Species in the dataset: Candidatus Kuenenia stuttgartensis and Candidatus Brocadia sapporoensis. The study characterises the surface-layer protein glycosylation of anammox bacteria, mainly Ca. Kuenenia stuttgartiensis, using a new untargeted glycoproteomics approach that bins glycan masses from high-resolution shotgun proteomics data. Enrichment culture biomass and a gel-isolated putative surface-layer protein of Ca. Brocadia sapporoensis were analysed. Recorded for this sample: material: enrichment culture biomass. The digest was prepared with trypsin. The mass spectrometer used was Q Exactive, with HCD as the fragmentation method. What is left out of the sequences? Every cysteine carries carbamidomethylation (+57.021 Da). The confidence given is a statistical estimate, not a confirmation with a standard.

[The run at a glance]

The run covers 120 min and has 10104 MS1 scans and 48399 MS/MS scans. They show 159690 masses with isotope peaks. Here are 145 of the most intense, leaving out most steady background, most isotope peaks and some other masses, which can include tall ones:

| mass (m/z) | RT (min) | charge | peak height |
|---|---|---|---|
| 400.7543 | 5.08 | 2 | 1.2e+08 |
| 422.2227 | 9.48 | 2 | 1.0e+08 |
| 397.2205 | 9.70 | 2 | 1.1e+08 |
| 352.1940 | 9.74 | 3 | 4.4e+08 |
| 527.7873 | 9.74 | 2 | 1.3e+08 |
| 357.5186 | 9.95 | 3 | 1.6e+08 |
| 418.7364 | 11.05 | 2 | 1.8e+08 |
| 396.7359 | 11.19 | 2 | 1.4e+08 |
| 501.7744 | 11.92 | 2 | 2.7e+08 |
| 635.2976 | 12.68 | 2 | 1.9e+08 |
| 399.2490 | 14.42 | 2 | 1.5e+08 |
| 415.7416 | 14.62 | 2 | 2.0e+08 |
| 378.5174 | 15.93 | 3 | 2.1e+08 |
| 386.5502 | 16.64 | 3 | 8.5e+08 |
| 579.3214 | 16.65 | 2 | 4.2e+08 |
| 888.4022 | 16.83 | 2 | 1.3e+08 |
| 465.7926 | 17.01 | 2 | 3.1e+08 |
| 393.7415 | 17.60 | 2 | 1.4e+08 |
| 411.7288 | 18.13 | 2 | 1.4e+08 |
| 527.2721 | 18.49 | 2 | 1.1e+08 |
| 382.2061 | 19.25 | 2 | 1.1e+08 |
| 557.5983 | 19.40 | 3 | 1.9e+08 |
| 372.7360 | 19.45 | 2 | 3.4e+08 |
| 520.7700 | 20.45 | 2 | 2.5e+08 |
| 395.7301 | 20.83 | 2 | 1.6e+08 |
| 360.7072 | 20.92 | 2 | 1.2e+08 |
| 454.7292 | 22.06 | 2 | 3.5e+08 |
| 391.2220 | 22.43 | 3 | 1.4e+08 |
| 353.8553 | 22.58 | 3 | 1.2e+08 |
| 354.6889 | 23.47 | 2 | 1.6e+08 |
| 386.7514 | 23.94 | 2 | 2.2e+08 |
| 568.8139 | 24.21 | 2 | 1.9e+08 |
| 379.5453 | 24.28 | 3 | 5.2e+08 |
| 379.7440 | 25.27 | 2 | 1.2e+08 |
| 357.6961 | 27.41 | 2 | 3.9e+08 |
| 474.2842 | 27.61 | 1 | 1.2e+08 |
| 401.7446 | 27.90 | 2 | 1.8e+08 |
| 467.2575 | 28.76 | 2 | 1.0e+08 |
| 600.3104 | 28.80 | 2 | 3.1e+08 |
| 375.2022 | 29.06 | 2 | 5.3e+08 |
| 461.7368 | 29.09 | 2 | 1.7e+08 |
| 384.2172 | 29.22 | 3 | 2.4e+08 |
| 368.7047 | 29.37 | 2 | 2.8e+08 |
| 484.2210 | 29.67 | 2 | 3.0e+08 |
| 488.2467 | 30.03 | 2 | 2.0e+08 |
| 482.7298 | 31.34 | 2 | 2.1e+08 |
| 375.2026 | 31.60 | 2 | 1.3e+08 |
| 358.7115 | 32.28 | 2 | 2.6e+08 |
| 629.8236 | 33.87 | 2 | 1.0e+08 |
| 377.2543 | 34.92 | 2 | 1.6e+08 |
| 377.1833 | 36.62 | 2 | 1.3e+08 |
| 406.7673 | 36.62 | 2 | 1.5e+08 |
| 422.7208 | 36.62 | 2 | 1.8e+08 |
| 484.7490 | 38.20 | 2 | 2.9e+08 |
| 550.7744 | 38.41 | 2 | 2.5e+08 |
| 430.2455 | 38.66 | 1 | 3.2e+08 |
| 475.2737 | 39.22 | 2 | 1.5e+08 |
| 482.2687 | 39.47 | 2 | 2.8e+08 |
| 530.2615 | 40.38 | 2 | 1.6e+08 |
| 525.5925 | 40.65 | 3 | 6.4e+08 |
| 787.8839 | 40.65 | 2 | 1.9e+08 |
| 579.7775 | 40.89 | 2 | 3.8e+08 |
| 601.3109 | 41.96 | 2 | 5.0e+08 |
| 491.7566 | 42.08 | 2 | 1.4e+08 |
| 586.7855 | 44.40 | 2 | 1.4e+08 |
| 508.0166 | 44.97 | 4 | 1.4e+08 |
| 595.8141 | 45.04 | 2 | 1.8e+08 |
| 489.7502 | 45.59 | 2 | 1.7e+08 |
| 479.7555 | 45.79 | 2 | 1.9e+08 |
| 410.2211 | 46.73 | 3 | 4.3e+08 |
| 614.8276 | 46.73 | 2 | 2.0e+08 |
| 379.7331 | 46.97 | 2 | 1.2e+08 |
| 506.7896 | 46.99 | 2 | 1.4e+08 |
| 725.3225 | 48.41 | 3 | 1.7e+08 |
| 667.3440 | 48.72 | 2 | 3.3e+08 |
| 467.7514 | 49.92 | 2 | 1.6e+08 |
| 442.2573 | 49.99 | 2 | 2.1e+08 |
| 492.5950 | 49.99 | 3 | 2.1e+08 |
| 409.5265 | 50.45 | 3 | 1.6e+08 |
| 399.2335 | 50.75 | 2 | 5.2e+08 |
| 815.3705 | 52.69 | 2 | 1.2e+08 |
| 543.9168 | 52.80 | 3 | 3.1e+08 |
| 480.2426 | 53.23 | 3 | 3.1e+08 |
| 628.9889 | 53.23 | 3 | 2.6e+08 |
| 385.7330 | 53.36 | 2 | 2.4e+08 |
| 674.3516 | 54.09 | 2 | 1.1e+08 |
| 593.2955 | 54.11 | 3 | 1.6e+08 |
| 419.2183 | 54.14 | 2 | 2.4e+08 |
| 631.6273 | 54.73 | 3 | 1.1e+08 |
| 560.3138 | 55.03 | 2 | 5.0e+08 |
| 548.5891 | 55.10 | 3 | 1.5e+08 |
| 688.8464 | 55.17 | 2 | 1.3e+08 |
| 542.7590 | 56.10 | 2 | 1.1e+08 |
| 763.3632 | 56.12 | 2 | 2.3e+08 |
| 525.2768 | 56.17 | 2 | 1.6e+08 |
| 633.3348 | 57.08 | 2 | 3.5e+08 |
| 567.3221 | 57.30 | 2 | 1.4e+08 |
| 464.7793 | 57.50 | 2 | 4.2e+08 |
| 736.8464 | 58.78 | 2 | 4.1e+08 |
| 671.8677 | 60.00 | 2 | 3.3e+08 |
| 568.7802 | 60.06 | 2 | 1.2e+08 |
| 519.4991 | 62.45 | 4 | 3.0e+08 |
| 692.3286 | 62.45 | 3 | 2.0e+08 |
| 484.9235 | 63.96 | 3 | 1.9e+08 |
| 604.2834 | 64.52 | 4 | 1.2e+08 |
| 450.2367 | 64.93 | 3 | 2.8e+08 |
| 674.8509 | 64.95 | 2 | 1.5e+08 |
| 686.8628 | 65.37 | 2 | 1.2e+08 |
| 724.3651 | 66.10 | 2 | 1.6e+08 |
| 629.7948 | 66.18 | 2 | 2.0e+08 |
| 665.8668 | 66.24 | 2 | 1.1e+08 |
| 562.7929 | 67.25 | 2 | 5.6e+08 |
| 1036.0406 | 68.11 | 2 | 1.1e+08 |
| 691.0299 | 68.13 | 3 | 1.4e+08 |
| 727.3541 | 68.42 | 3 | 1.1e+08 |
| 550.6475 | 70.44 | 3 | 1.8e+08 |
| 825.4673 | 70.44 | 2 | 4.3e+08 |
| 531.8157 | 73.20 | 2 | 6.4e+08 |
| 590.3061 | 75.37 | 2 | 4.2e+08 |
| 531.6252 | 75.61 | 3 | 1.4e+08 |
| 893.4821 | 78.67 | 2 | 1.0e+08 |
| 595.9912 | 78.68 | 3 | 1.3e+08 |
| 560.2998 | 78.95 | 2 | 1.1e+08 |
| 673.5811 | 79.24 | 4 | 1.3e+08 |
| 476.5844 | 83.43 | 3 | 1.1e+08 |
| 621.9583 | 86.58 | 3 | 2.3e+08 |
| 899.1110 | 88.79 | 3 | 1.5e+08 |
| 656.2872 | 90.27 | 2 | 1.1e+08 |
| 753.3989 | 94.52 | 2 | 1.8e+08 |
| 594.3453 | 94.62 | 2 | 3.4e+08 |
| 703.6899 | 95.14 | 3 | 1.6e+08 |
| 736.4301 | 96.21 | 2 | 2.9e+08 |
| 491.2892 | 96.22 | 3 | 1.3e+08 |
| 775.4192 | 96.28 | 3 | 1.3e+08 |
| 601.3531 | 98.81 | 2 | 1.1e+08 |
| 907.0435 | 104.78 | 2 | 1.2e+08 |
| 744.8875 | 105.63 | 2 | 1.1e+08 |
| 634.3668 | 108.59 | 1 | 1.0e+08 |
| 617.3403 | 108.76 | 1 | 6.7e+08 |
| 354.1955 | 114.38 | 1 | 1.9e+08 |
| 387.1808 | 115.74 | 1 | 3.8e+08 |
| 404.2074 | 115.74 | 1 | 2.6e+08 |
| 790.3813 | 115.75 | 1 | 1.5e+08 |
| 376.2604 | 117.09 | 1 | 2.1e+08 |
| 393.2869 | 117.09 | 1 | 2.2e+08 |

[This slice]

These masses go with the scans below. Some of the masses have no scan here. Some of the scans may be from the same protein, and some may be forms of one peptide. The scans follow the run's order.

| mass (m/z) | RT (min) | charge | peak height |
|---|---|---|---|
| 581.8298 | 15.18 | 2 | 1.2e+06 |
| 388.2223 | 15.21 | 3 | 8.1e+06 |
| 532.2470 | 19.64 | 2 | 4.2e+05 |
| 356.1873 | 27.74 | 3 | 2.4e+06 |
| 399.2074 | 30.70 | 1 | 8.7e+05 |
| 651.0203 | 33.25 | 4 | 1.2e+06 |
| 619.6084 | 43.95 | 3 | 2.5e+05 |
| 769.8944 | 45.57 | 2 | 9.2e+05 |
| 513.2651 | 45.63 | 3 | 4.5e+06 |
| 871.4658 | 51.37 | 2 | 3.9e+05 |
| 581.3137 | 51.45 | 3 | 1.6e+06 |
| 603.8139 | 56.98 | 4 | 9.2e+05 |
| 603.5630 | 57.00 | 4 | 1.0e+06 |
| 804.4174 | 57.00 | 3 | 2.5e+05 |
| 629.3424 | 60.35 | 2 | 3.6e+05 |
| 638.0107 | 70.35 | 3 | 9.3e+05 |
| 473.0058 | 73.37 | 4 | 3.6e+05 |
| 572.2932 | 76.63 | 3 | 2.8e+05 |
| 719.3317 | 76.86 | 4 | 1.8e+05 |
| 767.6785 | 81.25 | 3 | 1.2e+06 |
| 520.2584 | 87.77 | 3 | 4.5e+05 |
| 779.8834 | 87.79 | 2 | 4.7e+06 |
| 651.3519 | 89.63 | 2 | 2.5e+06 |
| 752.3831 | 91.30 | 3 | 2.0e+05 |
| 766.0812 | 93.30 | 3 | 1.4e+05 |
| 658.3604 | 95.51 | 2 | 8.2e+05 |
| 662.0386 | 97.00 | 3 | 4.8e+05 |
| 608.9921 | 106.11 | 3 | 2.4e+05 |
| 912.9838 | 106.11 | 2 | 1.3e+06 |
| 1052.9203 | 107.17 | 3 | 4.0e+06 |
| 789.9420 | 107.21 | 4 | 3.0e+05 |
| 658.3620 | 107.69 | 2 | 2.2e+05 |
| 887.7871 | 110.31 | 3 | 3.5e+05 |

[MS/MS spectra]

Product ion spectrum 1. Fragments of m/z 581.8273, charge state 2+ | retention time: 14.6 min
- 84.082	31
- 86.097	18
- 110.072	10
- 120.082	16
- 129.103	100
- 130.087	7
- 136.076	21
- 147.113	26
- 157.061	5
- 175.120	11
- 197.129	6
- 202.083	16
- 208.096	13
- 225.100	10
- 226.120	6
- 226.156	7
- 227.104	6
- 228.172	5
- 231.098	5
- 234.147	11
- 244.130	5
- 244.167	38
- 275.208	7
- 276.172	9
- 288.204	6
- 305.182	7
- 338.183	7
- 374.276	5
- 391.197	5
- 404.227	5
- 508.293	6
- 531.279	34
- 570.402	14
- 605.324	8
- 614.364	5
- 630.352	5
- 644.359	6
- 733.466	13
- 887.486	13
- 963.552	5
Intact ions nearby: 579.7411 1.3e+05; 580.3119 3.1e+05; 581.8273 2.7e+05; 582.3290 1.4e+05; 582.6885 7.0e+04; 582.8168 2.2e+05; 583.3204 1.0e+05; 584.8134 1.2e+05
Sequences that fit: {"FKDKIPEASK": "very high, 99%"}
From: Hypothetical (Diheme) protein (KsCSTR_07890, Q1PZE6, Kuenenia stuttgartiensis)
Fragment assignments:
84.082,imm K-17
86.097,imm L/I
120.082,imm F
129.103,y1-18
130.087,y1-17
147.113,y1
234.147,y2
276.172,b2
305.182,y3
391.197,b3
508.293,y9^2+
531.279,y5
614.364,b5-18
644.359,y6
887.486,y8
Probably mixed in: SNTEYPVVKK/2 at m/z 582.82, with b2 202.083, y2 275.208, y3 374.276, y5 570.402, y6 733.466, y8 963.552

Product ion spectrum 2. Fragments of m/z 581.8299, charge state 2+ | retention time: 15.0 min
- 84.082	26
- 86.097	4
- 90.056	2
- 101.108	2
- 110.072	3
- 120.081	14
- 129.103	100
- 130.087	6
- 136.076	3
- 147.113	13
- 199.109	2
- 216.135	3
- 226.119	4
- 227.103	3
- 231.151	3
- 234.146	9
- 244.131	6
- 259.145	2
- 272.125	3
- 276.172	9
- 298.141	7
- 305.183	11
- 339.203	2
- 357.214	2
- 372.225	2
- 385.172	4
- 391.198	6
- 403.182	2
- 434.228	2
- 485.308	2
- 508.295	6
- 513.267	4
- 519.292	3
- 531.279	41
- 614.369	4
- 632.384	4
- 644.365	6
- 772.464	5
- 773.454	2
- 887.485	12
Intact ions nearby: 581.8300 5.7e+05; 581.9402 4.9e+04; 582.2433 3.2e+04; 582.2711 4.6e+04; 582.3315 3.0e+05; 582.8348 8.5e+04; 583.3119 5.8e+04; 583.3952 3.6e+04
The same precursor as scan 1 and at about the same time. Shared peaks include that scan's b3, y1, y2, y3, y5, y6, y8 and y9^2+.
Sequences that fit: {"FKDKIPEASK": "very high, 99%"}
From: Hypothetical (Diheme) protein (KsCSTR_07890, Q1PZE6, Kuenenia stuttgartiensis)
Fragment assignments:
84.082,imm K-17
86.097,imm L/I
101.108,imm K
120.081,imm F
129.103,y1-18
130.087,y1-17
147.113,y1
199.109,internal PE-28
216.135,y2-18
227.103,internal PE
234.146,y2
244.131,internal KD
259.145,b2-17
276.172,b2
298.141,internal PEA
305.183,y3
357.214,internal DKI
372.225,internal KDK
385.172,internal PEAS
391.198,b3
434.228,y4
485.308,internal KDKI
508.295,y9^2+
513.267,y5-18
519.292,b4
531.279,y5
614.369,b5-18
632.384,b5
644.365,y6
772.464,y7
887.485,y8

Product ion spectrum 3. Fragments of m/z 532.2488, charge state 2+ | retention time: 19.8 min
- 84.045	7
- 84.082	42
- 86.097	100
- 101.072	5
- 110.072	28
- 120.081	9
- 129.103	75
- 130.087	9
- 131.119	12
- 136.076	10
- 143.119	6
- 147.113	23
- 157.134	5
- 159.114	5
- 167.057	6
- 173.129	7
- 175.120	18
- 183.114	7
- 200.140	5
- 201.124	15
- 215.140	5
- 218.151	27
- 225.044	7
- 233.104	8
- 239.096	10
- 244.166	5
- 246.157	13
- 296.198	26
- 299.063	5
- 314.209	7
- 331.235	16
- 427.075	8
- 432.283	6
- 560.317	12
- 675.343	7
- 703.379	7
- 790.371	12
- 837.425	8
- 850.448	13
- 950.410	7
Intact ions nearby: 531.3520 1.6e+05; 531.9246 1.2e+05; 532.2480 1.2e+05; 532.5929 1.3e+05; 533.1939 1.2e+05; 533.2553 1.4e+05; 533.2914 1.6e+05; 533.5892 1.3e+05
Sequences that fit: {"ICDDSGQIR": "very high, 99%"}
From: Putative molybdopterin synthase subunit 1 (moaD, Q1PUP8, Kuenenia stuttgartiensis)
Fragment assignments:
84.045,imm Q-17
86.097,imm L/I
101.072,imm Q
175.120,y1
560.317,y5
675.343,y6
790.371,y7
950.410,y8

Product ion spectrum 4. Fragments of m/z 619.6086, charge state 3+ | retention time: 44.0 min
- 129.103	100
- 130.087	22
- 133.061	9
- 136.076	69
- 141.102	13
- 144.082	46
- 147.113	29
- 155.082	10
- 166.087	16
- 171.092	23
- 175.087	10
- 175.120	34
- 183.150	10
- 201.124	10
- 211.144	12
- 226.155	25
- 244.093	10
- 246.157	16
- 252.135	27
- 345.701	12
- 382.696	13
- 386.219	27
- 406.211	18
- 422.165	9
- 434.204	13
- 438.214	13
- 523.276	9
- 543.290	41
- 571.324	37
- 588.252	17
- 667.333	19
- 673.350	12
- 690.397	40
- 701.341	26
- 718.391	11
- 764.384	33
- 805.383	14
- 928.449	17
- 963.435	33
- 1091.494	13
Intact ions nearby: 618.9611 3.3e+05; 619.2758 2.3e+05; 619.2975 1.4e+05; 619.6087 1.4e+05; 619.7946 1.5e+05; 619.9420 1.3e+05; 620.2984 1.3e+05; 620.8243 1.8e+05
Sequences that fit: none found

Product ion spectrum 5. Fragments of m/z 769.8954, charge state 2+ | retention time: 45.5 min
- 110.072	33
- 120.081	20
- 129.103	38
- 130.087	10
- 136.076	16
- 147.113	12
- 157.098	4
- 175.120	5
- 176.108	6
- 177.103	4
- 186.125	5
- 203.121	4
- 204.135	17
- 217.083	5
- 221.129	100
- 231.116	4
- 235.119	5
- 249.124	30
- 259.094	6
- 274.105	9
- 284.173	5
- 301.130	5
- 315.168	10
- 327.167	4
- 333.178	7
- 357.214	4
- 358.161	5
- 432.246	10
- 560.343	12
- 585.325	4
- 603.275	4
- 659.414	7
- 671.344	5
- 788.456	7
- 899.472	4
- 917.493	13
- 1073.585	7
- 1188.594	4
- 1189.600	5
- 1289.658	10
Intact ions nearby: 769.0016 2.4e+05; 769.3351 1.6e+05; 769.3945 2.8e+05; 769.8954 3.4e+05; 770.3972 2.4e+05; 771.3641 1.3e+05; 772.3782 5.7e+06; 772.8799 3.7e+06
Sequences that fit: {"TFTDGVEEVKVEGK isolated at M+1": "very high, 99%"}
From: Putative molybdopterin synthase subunit 1 (moaD, Q1PUP8, Kuenenia stuttgartiensis)
Fragment assignments:
120.081,imm F
129.103,y1-18
130.087,y1-17
147.113,y1
157.098,internal GV
186.125,y2-18
204.135,y2
217.083,internal TD
221.129,a2
231.116,b2-18
249.124,b2
259.094,internal EE
274.105,internal TDG
315.168,y3-18
333.178,y3
357.214,internal EVK
358.161,internal VEE
432.246,y4
560.343,y5
603.275,b6-18
659.414,y6
788.456,y7
899.472,y8-18
917.493,y8
1073.585,y10
1289.658,y12

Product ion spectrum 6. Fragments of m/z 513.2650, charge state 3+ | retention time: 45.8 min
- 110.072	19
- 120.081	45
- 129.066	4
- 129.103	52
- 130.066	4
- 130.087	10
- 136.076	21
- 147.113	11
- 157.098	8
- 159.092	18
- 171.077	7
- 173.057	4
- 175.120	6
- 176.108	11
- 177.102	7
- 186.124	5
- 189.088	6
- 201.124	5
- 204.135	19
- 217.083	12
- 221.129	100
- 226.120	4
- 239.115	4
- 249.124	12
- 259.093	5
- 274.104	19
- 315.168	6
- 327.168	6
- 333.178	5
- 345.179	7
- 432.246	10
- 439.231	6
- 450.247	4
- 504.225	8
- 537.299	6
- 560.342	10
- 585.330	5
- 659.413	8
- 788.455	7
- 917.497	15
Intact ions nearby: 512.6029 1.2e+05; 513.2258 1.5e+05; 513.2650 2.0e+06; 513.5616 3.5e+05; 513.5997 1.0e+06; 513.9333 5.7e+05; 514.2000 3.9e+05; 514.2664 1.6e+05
Sequences that fit: {"TFTDGVEEVKVEGK": "very high, 99%"}
From: Putative molybdopterin synthase subunit 1 (moaD, Q1PUP8, Kuenenia stuttgartiensis)
Fragment assignments:
120.081,imm F
129.103,y1-18
130.087,y1-17
147.113,y1
157.098,internal GV
173.057,internal DG
186.124,y2-18
189.088,internal TD-28
204.135,y2
217.083,internal TD
221.129,a2
249.124,b2
259.093,internal EE
274.104,internal TDG
315.168,y3-18
333.178,y3
432.246,y4
450.247,y8-18^2+
537.299,y10^2+
560.342,y5
659.413,y6
788.455,y7
917.497,y8

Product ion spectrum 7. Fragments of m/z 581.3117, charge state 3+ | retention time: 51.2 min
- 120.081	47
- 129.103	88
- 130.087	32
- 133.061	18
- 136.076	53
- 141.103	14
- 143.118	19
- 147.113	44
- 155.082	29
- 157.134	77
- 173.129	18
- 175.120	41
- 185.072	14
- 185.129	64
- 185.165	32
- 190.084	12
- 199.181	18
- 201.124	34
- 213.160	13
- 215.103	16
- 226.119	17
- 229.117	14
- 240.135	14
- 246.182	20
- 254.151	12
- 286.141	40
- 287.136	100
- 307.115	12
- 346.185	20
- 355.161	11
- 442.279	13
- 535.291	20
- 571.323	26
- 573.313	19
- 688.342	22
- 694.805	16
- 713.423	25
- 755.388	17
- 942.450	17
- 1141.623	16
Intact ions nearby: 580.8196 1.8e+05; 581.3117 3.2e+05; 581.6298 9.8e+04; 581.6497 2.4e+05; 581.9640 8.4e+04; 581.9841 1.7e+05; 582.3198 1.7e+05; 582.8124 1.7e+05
Sequences that fit: {"IAVDAMGGDKAPQEIVK": "high, 90%"}
From: Phosphate acyltransferase (plsX, Q1PYH2, Kuenenia stuttgartiensis)
Fragment assignments:
129.103,y1-18
130.087,y1-17
147.113,y1
157.134,a2
185.129,b2
246.182,y2
286.141,internal AVD
355.161,internal PQE
571.323,y11^2+
713.423,y6
1141.623,y11

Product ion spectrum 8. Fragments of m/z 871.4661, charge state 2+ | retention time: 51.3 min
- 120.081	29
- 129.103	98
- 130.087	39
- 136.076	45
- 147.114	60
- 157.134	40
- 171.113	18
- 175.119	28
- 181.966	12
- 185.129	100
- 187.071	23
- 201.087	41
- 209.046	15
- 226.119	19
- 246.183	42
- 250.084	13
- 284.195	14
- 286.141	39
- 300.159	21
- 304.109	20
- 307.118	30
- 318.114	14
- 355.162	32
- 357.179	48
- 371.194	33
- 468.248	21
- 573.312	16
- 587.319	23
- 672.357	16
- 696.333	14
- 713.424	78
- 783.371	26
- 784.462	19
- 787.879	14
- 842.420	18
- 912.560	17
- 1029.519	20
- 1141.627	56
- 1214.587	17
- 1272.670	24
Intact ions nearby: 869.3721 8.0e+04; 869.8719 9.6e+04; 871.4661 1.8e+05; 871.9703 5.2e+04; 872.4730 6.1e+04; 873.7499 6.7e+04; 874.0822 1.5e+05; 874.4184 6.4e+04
Same neutral mass as scan 7, at another charge and at about the same time. Shared peaks include that scan's b2, y1, y2, y6 and y11.
Sequences that fit: {"IAVDAMGGDKAPQEIVK": "very high, 99%"}
From: Phosphate acyltransferase (plsX, Q1PYH2, Kuenenia stuttgartiensis)
Fragment assignments:
129.103,y1-18
130.087,y1-17
147.114,y1
157.134,a2
171.113,internal AV
185.129,b2
187.071,internal DA
226.119,internal PQ
246.183,y2
284.195,b3
286.141,internal AVD
318.114,internal DAM
355.162,internal PQE
357.179,internal AVDA
371.194,internal QEI
468.248,internal PQEI
672.357,y13^2+
713.424,y6
784.462,y7
912.560,y8
1029.519,b11
1141.627,y11
1272.670,y12

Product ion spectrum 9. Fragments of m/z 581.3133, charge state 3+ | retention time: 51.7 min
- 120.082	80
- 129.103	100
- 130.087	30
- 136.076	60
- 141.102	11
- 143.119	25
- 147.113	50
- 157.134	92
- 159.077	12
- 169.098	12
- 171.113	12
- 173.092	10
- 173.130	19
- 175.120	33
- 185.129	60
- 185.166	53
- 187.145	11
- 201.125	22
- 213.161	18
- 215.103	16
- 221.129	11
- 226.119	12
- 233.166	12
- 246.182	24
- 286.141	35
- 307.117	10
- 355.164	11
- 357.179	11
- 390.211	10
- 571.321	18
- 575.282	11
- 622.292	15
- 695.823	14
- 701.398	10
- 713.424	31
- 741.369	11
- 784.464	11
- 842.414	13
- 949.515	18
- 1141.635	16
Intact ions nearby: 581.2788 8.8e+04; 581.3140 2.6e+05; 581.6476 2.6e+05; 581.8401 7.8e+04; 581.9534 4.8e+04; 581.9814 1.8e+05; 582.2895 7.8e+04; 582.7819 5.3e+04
The same neutral mass as scan 8, at another charge and at about the same time. Recurring here: scan 8's b2, y1, y2, y6, y7 and y11.
Sequences that fit: {"IAVDAMGGDKAPQEIVK": "high, 90%"}
From: Phosphate acyltransferase (plsX, Q1PYH2, Kuenenia stuttgartiensis)
Fragment assignments:
129.103,y1-18
130.087,y1-17
147.113,y1
157.134,a2
185.129,b2
246.182,y2
286.141,internal AVD
355.164,internal PQE
357.179,internal AVDA
571.321,y11^2+
713.424,y6
784.464,y7
1141.635,y11

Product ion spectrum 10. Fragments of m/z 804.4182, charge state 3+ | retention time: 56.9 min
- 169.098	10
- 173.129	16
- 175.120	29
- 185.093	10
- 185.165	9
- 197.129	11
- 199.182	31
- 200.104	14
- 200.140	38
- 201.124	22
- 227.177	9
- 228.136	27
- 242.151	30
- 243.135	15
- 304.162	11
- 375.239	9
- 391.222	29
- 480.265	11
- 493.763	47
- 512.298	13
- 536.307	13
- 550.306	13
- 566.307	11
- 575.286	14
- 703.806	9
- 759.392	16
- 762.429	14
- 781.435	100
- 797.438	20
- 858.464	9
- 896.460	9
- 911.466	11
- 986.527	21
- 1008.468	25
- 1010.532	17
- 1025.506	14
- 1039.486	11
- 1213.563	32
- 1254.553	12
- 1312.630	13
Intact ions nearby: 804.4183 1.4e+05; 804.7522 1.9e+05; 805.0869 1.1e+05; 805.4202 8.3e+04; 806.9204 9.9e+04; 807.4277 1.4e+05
Sequences that fit: {"NITIHHAAQIVGMEDPATHSIR": "very high, 99%"}
From: Phosphate acyltransferase (plsX, Q1PYH2, Kuenenia stuttgartiensis)
Fragment assignments:
169.098,internal PA
173.129,internal SI-28
175.120,y1
200.104,internal AQ
200.140,a2
201.124,internal SI
228.136,b2
242.151,internal QI
375.239,y3
391.222,y7^2+
493.763,b9^2+
512.298,y4
550.306,b10^2+
781.435,y7
858.464,b8
896.460,y8
986.527,b9
1008.468,y9-17
1025.506,y9
1213.563,y11
1312.630,y12

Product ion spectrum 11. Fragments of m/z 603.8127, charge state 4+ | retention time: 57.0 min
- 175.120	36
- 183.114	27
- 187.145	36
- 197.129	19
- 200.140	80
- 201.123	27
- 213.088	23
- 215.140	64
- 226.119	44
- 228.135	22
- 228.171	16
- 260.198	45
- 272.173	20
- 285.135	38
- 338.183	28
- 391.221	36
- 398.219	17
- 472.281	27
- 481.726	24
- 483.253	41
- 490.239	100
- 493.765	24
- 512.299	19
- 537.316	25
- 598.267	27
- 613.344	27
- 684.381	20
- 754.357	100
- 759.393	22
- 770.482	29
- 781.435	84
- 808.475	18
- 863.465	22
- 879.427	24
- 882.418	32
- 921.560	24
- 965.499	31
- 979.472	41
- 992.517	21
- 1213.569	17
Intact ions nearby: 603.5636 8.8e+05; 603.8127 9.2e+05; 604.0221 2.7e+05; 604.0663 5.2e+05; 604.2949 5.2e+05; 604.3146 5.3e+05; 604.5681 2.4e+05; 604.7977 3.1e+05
Sequences that fit: {"NITIHHAAQIVGMEDPATHSIR isolated at M+1": "high, 85%", "anything else": "very low, 15%"}
From: Phosphate acyltransferase (plsX, Q1PYH2, Kuenenia stuttgartiensis)
Fragment assignments:
175.120,y1
200.140,a2
228.135,b2
338.183,internal HSI
391.221,y7^2+
493.765,b9^2+
512.299,y4
613.344,y5
684.381,y6
781.435,y7
1213.569,y11

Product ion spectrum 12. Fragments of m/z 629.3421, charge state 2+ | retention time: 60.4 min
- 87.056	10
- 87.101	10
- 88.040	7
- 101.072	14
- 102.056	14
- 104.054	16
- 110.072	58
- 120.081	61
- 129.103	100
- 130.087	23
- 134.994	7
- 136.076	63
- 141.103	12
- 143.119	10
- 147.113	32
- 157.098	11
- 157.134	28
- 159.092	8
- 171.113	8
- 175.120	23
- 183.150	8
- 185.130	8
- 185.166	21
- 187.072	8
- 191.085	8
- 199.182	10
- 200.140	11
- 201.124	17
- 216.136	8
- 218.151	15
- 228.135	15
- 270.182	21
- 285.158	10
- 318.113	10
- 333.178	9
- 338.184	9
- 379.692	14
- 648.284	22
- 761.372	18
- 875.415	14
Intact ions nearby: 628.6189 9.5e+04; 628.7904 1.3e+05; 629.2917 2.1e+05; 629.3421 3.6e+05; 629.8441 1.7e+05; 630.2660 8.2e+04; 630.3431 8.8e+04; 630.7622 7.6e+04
Sequences that fit: {"VGLLNIGEEDAK": "very high, 99%"}
From: Phosphate acyltransferase (plsX, Q1PYH2, Kuenenia stuttgartiensis)
Fragment assignments:
87.056,imm N
88.040,imm D
102.056,imm E
129.103,a2
130.087,y1-17
147.113,y1
157.098,b2
200.140,y2-18
201.124,y2-17
218.151,y2
270.182,b3
285.158,internal NIG
333.178,y3
648.284,y6
761.372,y7
875.415,y8

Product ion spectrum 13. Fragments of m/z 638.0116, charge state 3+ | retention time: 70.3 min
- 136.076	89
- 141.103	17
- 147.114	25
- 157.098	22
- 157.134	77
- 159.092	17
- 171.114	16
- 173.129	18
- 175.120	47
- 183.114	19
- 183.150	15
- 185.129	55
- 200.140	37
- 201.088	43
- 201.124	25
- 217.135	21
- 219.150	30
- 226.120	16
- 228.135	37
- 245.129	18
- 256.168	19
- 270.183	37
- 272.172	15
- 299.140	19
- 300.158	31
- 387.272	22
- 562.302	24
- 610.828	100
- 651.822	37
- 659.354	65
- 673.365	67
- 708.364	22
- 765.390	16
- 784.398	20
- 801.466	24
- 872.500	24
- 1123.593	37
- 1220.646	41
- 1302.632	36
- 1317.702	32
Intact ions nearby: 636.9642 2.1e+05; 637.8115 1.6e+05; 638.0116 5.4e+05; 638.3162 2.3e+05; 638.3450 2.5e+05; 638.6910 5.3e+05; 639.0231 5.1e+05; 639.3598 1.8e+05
Compared with scan 12, the neutral mass is about 654.34 Da heavier. Shared peaks include scan 12's b2 and b3. Moved by the same mass: scan 12's y1 to 801.466 (y7 here), y2 to 872.500 (y8 here), y6 to 1302.632 (y12 here).
Sequences that fit: {"VGLLNIGEEDAKGNDLVR": "very high, 99%"}
From: Phosphate acyltransferase (plsX, Q1PYH2, Kuenenia stuttgartiensis)
Fragment assignments:
157.098,b2
175.120,y1
270.183,b3
300.158,internal IGE
387.272,y3
651.822,y12^2+
673.365,y6
708.364,y13^2+
765.390,y14^2+
801.466,y7
872.500,y8
1302.632,y12
Probably mixed in: ALAEVLPPPNKFPYTTR/3 at m/z 638.69, with b2 185.129, b3 256.168, y6 784.398, y9 1123.593, y10 1220.646, y11 1317.702

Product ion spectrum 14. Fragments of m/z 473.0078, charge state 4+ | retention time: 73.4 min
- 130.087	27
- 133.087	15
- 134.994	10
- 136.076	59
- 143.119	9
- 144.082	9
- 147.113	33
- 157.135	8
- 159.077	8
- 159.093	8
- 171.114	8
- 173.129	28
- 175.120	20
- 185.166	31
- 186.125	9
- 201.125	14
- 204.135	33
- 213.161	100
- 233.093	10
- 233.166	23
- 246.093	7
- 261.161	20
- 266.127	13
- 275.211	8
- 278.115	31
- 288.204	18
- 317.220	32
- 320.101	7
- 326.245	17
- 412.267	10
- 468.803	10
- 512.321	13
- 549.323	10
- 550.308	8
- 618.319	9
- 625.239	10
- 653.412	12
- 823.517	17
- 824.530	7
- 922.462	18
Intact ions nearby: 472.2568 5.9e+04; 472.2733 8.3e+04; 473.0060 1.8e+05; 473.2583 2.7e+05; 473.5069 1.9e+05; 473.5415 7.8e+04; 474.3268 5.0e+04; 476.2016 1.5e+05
Sequences that fit: {"YNMTDVAASLGIHQLKK": "very high, 99%"}
From: Spore coat polysaccharide biosynthesis protein SpsC (arnB, Q1Q1Y1, Kuenenia stuttgartiensis)
Fragment assignments:
130.087,y1-17
136.076,imm Y
147.113,y1
275.211,y2
278.115,b2
412.267,y7^2+
468.803,y8^2+
512.321,y9^2+
625.239,b5
653.412,y5
823.517,y7

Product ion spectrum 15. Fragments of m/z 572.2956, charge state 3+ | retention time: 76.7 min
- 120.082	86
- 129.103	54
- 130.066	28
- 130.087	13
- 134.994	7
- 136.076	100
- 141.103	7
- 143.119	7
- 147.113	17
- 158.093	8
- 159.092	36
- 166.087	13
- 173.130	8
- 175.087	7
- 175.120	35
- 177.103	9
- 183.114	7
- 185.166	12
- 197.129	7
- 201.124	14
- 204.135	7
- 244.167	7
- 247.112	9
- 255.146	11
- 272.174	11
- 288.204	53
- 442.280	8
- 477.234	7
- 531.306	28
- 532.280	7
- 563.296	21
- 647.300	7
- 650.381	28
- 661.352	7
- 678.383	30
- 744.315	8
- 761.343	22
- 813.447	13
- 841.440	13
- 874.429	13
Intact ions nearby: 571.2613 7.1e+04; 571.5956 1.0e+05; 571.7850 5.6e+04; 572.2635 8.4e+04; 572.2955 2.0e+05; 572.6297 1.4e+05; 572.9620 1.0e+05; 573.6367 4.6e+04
Sequences that fit: {"RFINFYLNDEDIR": "high, 90%"}
From: Putative molybdopterin synthase subunit 1 (moaD, Q1PUP8, Kuenenia stuttgartiensis)
Fragment assignments:
120.082,imm F
136.076,imm Y
158.093,y1-17
175.120,y1
288.204,y2
531.306,b4
532.280,y4
647.300,y5
650.381,a5
661.352,b5-17
678.383,b5
744.315,y6-17
761.343,y6
813.447,a6
841.440,b6
874.429,y7

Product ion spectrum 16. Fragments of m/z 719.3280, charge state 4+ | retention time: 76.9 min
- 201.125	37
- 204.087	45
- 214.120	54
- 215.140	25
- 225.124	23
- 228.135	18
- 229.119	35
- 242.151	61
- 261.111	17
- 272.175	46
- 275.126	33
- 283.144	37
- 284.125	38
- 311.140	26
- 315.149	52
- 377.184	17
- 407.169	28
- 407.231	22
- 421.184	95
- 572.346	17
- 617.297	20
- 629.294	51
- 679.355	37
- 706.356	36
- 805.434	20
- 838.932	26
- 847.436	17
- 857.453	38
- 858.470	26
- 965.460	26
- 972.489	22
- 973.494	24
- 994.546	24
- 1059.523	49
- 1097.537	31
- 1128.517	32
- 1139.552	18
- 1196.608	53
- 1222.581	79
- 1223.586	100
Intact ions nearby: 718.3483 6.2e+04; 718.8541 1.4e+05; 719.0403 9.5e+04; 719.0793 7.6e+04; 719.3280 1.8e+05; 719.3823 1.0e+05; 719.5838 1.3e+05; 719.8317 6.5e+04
Sequences that fit: none found

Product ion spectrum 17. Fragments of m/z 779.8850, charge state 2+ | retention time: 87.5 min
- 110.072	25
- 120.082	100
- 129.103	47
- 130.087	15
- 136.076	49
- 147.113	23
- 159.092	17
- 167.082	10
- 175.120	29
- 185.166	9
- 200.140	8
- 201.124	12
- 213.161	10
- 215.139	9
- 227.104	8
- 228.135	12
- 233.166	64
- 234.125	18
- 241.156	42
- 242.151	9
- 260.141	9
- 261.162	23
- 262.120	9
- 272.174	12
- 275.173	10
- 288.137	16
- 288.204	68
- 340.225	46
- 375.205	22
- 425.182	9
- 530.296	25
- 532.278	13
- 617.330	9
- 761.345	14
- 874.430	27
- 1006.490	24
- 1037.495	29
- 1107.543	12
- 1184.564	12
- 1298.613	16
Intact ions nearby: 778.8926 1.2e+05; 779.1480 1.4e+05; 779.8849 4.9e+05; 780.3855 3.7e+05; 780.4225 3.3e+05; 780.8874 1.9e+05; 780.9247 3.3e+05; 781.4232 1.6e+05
Compared with scan 15, the neutral mass is about 156.11 Da lighter. Shared peaks include that scan's y1, y2, y4, y6 and y7. Moved by the same mass: that scan's b4 to 375.205 (b3 here).
Sequences that fit: {"FINFYLNDEDIR": "very high, 99%"}
From: Putative molybdopterin synthase subunit 1 (moaD, Q1PUP8, Kuenenia stuttgartiensis)
Fragment assignments:
120.082,imm F
136.076,imm Y
175.120,y1
200.140,internal IN-28
228.135,internal IN
233.166,a2
234.125,internal NF-28
261.162,b2
262.120,internal NF
288.204,y2
375.205,b3
425.182,internal NFY
532.278,y4
761.345,y6
874.430,y7
1037.495,y8
1184.564,y9
1298.613,y10

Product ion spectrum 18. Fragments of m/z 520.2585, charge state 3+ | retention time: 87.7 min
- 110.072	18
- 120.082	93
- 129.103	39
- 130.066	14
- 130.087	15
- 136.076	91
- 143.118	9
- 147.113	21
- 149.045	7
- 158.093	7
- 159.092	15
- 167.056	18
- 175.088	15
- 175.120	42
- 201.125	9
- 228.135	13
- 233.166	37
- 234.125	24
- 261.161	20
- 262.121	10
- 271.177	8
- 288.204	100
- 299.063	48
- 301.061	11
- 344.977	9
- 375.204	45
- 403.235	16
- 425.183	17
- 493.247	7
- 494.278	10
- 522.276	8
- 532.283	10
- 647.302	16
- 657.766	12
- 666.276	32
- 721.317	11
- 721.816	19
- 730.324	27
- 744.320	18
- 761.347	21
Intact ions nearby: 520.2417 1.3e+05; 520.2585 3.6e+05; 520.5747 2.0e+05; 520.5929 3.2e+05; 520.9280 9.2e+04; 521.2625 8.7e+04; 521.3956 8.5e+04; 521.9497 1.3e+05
Same neutral mass as scan 17, in a different charge state and at about the same time. Recurring here: scan 17's b2, b3, y1, y2 and y6.
Sequences that fit: {"FINFYLNDEDIR": "very high, 99%"}
From: Putative molybdopterin synthase subunit 1 (moaD, Q1PUP8, Kuenenia stuttgartiensis)
Fragment assignments:
120.082,imm F
136.076,imm Y
158.093,y1-17
175.120,y1
228.135,internal IN
233.166,a2
234.125,internal NF-28
261.161,b2
262.121,internal NF
271.177,y2-17
288.204,y2
375.204,b3
403.235,y3
425.183,internal NFY
494.278,a4
522.276,b4
647.302,y5
744.320,y6-17
761.347,y6

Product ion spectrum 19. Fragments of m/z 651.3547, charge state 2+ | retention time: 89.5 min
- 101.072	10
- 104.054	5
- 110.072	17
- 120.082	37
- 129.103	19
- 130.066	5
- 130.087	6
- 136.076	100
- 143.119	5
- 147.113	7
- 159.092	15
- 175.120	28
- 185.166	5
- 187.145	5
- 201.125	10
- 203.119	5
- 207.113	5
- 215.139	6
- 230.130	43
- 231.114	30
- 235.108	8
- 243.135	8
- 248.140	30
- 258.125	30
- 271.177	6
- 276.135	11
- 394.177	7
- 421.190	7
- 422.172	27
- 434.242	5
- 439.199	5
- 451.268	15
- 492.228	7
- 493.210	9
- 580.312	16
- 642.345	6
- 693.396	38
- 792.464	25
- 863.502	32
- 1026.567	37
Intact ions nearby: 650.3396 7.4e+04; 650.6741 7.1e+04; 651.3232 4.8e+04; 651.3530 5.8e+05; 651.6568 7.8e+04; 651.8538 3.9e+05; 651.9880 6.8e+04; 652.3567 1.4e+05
Sequences that fit: {"QFYAVIEYLR": "high, 90%"}
From: Hypothetical (Diheme) protein (KsCSTR_07890, Q1PZE6, Kuenenia stuttgartiensis)
Fragment assignments:
101.072,a1
120.082,imm F
136.076,imm Y
175.120,y1
207.113,internal YA-28
215.139,internal IE-28
235.108,internal YA
243.135,internal IE
248.140,a2
258.125,b2-18
271.177,y2-17
276.135,b2
421.190,b3-18
422.172,b3-17
434.242,y3-17
439.199,b3
451.268,y3
492.228,b4-18
493.210,b4-17
580.312,y4
642.345,precursor-18^2+
693.396,y5
792.464,y6
863.502,y7
1026.567,y8

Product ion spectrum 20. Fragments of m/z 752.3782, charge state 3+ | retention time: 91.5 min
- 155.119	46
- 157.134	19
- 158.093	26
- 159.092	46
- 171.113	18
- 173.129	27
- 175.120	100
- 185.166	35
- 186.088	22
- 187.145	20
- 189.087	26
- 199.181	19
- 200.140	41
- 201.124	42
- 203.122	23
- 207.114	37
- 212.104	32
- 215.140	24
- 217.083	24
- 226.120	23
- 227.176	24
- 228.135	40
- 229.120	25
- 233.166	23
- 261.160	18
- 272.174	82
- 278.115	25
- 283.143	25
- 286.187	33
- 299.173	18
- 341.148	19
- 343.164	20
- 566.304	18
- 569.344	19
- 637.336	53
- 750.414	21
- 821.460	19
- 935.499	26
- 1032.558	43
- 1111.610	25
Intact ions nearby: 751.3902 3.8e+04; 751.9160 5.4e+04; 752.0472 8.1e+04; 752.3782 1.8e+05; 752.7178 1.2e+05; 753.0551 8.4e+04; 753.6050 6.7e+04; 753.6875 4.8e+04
Sequences that fit: {"DTYNLKPQDFPNALAVYER isolated at M+1": "moderate, 70%", "DTYN[+0.9840]LKPQDFPNALAVYER": "very low, 15%", "anything else": "very low, 15%"}
From: Spore coat polysaccharide biosynthesis protein SpsC (arnB, Q1Q1Y1, Kuenenia stuttgartiensis)
Fragment assignments for the leading candidate:
158.093,y1-17
175.120,y1
189.087,a2
217.083,b2
283.143,internal PNA
299.173,internal NAL
341.148,internal PQD
566.304,y4
637.336,y5
750.414,y6
821.460,y7
935.499,y8
1032.558,y9

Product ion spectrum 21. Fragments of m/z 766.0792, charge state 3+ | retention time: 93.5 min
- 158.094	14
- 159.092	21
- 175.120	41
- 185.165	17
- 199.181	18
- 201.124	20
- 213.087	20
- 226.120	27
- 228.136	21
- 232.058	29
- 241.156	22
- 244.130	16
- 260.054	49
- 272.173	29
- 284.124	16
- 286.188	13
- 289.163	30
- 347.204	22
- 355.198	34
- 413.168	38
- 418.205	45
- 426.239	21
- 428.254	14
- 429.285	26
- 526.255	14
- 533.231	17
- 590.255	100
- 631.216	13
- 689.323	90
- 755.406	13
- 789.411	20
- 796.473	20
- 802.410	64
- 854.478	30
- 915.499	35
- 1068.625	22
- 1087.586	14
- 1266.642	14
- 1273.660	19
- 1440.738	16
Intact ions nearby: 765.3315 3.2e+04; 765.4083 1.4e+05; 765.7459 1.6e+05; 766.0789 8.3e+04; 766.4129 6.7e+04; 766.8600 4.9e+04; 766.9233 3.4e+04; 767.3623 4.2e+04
Sequences that fit: {"GSVLAAQQVPDAEIILVGDENR isolated at M+2": "very high, 99%"}
From: Phosphate acyltransferase (plsX, Q1PYH2, Kuenenia stuttgartiensis)
Fragment assignments:
158.094,y1-17
175.120,y1
213.087,internal PD
226.120,b3-18
228.136,internal QV
244.130,b3
284.124,internal PDA
289.163,y2
413.168,internal PDAE
418.205,y3
428.254,b5
526.255,internal PDAEI
533.231,y4
590.255,y5
689.323,y6
755.406,b8
802.410,y7
854.478,b9
915.499,y8
1266.642,b13
1440.738,y13

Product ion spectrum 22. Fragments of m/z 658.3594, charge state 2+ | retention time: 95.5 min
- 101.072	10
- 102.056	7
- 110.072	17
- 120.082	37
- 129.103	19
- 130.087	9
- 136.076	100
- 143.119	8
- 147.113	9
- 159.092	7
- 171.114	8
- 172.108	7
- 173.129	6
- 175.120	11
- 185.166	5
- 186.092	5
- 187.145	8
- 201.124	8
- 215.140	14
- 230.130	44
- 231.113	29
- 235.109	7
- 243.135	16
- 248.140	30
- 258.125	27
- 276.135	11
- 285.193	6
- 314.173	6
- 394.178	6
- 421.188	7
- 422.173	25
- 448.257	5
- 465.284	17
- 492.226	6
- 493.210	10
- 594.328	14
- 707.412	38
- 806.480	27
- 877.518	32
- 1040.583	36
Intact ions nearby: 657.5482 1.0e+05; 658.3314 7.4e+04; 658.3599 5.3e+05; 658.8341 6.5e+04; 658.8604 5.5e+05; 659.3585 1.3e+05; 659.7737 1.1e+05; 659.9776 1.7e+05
Compared with scan 19, this peptide measures about 14.01 Da heavier. Shared peaks include that scan's b2. Shifted by that mass: that scan's y3 to 465.284, y4 to 594.328, y5 to 707.412, y6 to 806.480, y7 to 877.518.
Sequences that fit: {"QFYAVIEYLR[+14.0157]": "moderate, 80%", "anything else": "very low, 20%"}
From: Hypothetical (Diheme) protein (KsCSTR_07890, Q1PZE6, Kuenenia stuttgartiensis), if the peptide is right
Fragment assignments:
101.072,a1
102.056,imm E
120.082,imm F
136.076,imm Y
143.119,internal AV-28
171.114,internal AV
172.108,y1-17
215.140,internal IE-28
235.109,internal YA
243.135,internal IE
248.140,a2
258.125,b2-18
276.135,b2
285.193,y2-17
421.188,b3-18
422.173,b3-17
448.257,y3-17
465.284,y3
492.226,b4-18
493.210,b4-17
594.328,y4
707.412,y5
806.480,y6
877.518,y7
1040.583,y8

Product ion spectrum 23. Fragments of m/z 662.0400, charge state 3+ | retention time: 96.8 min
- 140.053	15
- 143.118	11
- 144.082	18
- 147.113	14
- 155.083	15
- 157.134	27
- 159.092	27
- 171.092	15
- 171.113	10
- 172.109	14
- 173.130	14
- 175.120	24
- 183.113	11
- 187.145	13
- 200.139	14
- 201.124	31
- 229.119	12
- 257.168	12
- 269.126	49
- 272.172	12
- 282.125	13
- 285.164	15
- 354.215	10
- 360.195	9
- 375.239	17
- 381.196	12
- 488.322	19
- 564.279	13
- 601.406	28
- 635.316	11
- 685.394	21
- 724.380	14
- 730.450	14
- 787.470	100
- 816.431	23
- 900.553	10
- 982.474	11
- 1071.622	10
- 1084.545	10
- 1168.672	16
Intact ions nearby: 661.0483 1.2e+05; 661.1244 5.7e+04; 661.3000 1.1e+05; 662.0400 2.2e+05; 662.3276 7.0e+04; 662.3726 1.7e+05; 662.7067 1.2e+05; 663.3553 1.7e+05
Sequences that fit: {"KQEVSIMPGNIGELLSVR[+14.0157]": "low, 55%", "anything else": "low, 45%"}
From: Hypothetical (Diheme) protein (KsCSTR_07890, Q1PZE6, Kuenenia stuttgartiensis), if the peptide is right
Fragment assignments:
172.109,y1-17
269.126,internal PGN
375.239,y3
488.322,y4
601.406,y5
685.394,b6
730.450,y6
787.470,y7
816.431,b7
900.553,y8
1071.622,y10
1084.545,b10
1168.672,y11

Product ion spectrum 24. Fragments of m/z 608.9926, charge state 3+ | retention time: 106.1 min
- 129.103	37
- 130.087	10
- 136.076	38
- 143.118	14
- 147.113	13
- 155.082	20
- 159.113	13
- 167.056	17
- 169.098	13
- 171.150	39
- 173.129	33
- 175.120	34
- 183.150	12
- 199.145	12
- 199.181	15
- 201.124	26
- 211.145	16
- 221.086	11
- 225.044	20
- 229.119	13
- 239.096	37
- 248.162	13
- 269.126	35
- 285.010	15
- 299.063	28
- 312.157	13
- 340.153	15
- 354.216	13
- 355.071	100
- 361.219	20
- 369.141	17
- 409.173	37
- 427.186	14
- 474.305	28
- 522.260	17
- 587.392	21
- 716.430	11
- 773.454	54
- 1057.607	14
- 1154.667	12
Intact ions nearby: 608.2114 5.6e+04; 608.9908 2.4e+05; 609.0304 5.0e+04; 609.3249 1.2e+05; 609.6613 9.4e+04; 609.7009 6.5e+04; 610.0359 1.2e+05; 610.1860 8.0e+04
Sequences that fit: {"[-17.0265]-QEVSIMPGNIGELLSVR": "very high, 99%"}
From: Hypothetical (Diheme) protein (KsCSTR_07890, Q1PZE6, Kuenenia stuttgartiensis)
Fragment assignments:
175.120,y1
269.126,internal PGN
312.157,a3
340.153,b3
361.219,y3
409.173,b4-18
427.186,b4
474.305,y4
522.260,b5-18
587.392,y5
716.430,y6
773.454,y7
1057.607,y10
1154.667,y11

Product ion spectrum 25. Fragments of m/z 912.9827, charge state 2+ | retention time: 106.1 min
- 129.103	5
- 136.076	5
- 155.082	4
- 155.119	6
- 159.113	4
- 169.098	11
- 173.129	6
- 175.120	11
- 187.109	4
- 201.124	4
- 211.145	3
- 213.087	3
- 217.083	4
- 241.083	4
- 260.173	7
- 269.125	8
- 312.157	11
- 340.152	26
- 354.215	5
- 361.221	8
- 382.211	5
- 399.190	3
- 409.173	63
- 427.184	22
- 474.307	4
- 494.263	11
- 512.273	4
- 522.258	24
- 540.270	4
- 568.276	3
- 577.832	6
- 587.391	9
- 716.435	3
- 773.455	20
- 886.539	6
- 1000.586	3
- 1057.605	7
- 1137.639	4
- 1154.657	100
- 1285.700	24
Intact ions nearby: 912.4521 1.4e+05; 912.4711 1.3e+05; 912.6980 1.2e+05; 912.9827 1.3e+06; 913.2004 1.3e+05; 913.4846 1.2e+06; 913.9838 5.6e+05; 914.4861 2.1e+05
The same neutral mass as scan 24, in a different charge state and at about the same time. The peaks in common include scan 24's y1, y3, y4, y5, y6, y7, y10 and y11.
Sequences that fit: {"[-17.0265]-QEVSIMPGNIGELLSVR": "very high, 99%"}
From: Hypothetical (Diheme) protein (KsCSTR_07890, Q1PZE6, Kuenenia stuttgartiensis)
Fragment assignments:
155.082,internal PG
159.113,internal VS-28
169.098,internal VS-18
173.129,internal SI-28
175.120,y1
187.109,internal VS
201.124,internal SI
213.087,a2
241.083,b2
269.125,internal PGN
312.157,a3
340.152,b3
361.221,y3
382.211,internal PGNI
399.190,a4
409.173,b4-18
427.184,b4
474.307,y4
512.273,a5
522.258,b5-18
540.270,b5
568.276,internal PGNIGE
577.832,y11^2+
587.391,y5
716.435,y6
773.455,y7
886.539,y8
1000.586,y9
1057.605,y10
1137.639,y11-17
1154.657,y11
1285.700,y12

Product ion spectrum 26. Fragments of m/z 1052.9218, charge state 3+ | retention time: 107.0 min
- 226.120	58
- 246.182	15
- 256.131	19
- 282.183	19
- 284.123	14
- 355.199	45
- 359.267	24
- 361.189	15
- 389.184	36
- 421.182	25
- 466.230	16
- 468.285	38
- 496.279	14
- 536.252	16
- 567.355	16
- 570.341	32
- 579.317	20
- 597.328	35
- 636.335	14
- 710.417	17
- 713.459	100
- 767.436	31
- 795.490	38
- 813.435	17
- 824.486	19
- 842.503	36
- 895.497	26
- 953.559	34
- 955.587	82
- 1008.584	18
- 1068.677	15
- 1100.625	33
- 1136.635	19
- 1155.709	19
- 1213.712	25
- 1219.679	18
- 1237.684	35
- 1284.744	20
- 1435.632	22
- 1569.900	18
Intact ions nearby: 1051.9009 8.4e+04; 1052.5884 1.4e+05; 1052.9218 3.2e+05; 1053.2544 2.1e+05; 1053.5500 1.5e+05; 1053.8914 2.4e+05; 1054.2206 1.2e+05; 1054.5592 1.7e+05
Sequences that fit: {"VGPELTGIGAIQTPQYFVESILEPSAVIVK isolated at M+1": "very high, 99%"}
From: Hypothetical (Diheme) protein (KsCSTR_07890, Q1PZE6, Kuenenia stuttgartiensis)
Fragment assignments:
226.120,internal PQ
246.182,y2
256.131,internal PSA
284.123,internal GPE
355.199,internal PSAV
359.267,y3
389.184,internal PQY
468.285,a5
496.279,b5
536.252,internal PQYF
567.355,internal PSAVIV
579.317,b6-18
597.328,b6
636.335,b7-18
713.459,y7
767.436,b8
824.486,y8-18
842.503,y8
895.497,b10
955.587,y9
1008.584,b11
1068.677,y10
1136.635,b12
1155.709,y11
1219.679,b13-18
1237.684,b13
1284.744,y12

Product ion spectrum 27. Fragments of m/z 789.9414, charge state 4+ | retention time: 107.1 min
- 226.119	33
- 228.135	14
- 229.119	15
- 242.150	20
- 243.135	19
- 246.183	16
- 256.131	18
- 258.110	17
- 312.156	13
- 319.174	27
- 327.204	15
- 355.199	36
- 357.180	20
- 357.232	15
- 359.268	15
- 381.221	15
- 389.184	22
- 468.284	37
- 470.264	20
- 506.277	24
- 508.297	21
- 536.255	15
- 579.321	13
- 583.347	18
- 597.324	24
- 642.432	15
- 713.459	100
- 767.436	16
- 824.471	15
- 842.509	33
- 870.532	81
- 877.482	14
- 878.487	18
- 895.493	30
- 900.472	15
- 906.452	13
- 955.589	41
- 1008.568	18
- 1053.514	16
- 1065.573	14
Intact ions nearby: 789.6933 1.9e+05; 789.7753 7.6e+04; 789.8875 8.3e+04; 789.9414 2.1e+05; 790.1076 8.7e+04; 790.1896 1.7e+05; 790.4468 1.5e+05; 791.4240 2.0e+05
Sequences that fit: {"VGPELTGIGAIQTPQYFVESILEPSAVIVK isolated at M+1": "high, 90%"}
From: Hypothetical (Diheme) protein (KsCSTR_07890, Q1PZE6, Kuenenia stuttgartiensis)
Fragment assignments:
228.135,internal GIG
242.150,internal IGA
246.183,y2
256.131,internal PSA
355.199,internal PSAV
357.232,y7^2+
359.268,y3
389.184,internal PQY
468.284,internal PSAVI
536.255,internal PQYF
579.321,b6-18
597.324,b6
713.459,y7
767.436,b8
842.509,y8
877.482,b10-18
878.487,b10-18 isotope
895.493,b10
955.589,y9
1008.568,b11
1065.573,y19-18^2+

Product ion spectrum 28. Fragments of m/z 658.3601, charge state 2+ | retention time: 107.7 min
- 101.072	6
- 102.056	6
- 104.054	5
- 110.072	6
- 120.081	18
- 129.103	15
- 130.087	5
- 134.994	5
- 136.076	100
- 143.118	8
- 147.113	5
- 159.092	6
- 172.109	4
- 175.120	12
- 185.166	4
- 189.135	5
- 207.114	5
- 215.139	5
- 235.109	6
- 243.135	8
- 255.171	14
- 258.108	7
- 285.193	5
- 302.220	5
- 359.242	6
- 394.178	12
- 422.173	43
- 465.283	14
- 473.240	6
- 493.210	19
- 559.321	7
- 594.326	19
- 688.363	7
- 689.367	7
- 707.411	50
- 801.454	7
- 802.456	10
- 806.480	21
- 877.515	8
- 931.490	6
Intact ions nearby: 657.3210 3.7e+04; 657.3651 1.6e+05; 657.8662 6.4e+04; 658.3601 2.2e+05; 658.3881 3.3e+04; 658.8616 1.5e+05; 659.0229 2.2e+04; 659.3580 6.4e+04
Against scan 19, this peptide measures about 14.01 Da heavier. Shifted by that mass: that scan's y1 to 189.135, y3 to 465.283, y4 to 594.326, y5 to 707.411, y6 to 806.480.
Sequences that fit: {"QFYAVIEYLR[+14.0157]": "high, 90%"}
From: Hypothetical (Diheme) protein (KsCSTR_07890, Q1PZE6, Kuenenia stuttgartiensis)
Fragment assignments:
101.072,a1
102.056,imm E
120.081,imm F
136.076,imm Y
172.109,y1-17
189.135,y1
207.114,internal YA-28
215.139,internal IE-28
235.109,internal YA
243.135,internal IE
285.193,y2-17
302.220,y2
422.173,b3-17
465.283,y3
493.210,b4-17
594.326,y4
707.411,y5
806.480,y6
877.515,y7

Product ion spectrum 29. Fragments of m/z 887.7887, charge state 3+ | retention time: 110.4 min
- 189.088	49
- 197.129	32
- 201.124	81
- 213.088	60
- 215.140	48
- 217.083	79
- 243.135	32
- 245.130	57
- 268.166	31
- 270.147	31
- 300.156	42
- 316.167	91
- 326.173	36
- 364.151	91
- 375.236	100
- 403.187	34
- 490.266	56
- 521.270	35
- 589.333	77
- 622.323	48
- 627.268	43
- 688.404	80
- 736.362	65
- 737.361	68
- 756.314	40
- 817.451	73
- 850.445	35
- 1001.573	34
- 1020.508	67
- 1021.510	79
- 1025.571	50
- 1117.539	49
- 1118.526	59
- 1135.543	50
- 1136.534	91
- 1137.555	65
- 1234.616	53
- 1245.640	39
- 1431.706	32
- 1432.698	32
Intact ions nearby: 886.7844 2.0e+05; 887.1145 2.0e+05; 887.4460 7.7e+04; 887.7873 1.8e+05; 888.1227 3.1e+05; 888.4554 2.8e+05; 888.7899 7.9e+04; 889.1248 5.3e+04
Sequences that fit: {"TDFLPFALPDIGEDEIAEVVDSLR": "high, 90%"}
From: Spore coat polysaccharide biosynthesis protein SpsC (arnB, Q1Q1Y1, Kuenenia stuttgartiensis)
Fragment assignments:
189.088,a2
217.083,b2
300.156,internal IGE
316.167,internal PFA
326.173,internal LPD
364.151,b3
375.236,y3
490.266,y4
589.333,y5
627.268,internal PDIGED
688.404,y6
817.451,y7
1001.573,y9
1245.640,y11
1431.706,y13
1432.698,y13 isotope
Probably mixed in: TSVDINDFFAITVVDGNLNTSSTAR/3 at m/z 886.44, with b4 403.187, y5 521.270, y6 622.323, y7 736.362, y10 1020.508, y11 1135.543, y12 1234.616

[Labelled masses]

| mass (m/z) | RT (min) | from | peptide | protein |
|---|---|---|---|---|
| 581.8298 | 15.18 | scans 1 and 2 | FKDKIPEASK | Hypothetical (Diheme) protein (Q1PZE6) |
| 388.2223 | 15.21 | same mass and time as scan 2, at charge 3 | FKDKIPEASK | Hypothetical (Diheme) protein (Q1PZE6) |
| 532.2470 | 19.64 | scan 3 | ICDDSGQIR | moaD |
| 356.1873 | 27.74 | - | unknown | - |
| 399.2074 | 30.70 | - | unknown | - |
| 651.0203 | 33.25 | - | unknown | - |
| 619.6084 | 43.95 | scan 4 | unknown | - |
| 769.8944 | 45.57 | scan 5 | TFTDGVEEVKVEGK isolated at M+1 | moaD |
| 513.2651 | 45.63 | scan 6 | TFTDGVEEVKVEGK | moaD |
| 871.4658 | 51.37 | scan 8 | IAVDAMGGDKAPQEIVK | plsX |
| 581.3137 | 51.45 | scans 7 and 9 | IAVDAMGGDKAPQEIVK | plsX |
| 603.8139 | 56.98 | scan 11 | NITIHHAAQIVGMEDPATHSIR isolated at M+1 | plsX |
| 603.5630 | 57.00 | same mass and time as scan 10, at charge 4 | NITIHHAAQIVGMEDPATHSIR | plsX |
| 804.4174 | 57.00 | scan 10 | NITIHHAAQIVGMEDPATHSIR | plsX |
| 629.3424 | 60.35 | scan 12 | VGLLNIGEEDAK | plsX |
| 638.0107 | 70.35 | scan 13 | VGLLNIGEEDAKGNDLVR | plsX |
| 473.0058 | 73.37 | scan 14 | YNMTDVAASLGIHQLKK | arnB |
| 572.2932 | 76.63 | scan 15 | RFINFYLNDEDIR | moaD |
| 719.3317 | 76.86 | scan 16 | unknown | - |
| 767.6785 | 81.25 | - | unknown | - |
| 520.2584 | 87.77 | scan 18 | FINFYLNDEDIR | moaD |
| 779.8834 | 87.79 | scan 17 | FINFYLNDEDIR | moaD |
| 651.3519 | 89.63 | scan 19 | QFYAVIEYLR | Hypothetical (Diheme) protein (Q1PZE6) |
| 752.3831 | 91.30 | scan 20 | DTYNLKPQDFPNALAVYER isolated at M+1 (uncertain) | arnB |
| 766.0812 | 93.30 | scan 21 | GSVLAAQQVPDAEIILVGDENR isolated at M+2 | plsX |
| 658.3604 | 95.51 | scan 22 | QFYAVIEYLR[+14.0157] (uncertain) | Hypothetical (Diheme) protein (Q1PZE6), if the peptide is right |
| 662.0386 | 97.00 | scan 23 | KQEVSIMPGNIGELLSVR[+14.0157] (uncertain) | Hypothetical (Diheme) protein (Q1PZE6), if the peptide is right |
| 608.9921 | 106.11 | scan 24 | [-17.0265]-QEVSIMPGNIGELLSVR | Hypothetical (Diheme) protein (Q1PZE6) |
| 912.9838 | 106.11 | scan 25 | [-17.0265]-QEVSIMPGNIGELLSVR | Hypothetical (Diheme) protein (Q1PZE6) |
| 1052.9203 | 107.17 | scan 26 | VGPELTGIGAIQTPQYFVESILEPSAVIVK isolated at M+1 | Hypothetical (Diheme) protein (Q1PZE6) |
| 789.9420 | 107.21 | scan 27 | VGPELTGIGAIQTPQYFVESILEPSAVIVK isolated at M+1 | Hypothetical (Diheme) protein (Q1PZE6) |
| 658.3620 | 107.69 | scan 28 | QFYAVIEYLR[+14.0157] | Hypothetical (Diheme) protein (Q1PZE6) |
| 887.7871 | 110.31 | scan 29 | TDFLPFALPDIGEDEIAEVVDSLR | arnB |

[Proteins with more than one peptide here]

- Scans 1, 2, 19, 24, 25, 26, 27 and 28: 4 peptides of Hypothetical (Diheme) protein (KsCSTR_07890, Q1PZE6, Kuenenia stuttgartiensis). These scans cover residues 153-162, 205-234 and 287-313 of its 316 residues. Scans 22 and 23 may belong here too.
- Scans 3, 5, 6, 15, 17 and 18: 4 peptides of Putative molybdopterin synthase subunit 1 (moaD, Q1PUP8, Kuenenia stuttgartiensis). These scans cover residues 13-26 and 46-67 of its 94 residues.
- Scans 7, 8, 9, 10, 11, 12, 13 and 21: 5 peptides of Phosphate acyltransferase (plsX, Q1PYH2, Kuenenia stuttgartiensis). These scans cover residues 3-41, 55-76 and 175-192 of its 338 residues.
- Scans 14, 20 and 29: 3 peptides of Spore coat polysaccharide biosynthesis protein SpsC (arnB, Q1Q1Y1, Kuenenia stuttgartiensis). These scans cover residues 2-25, 240-256 and 338-356 of its 387 residues.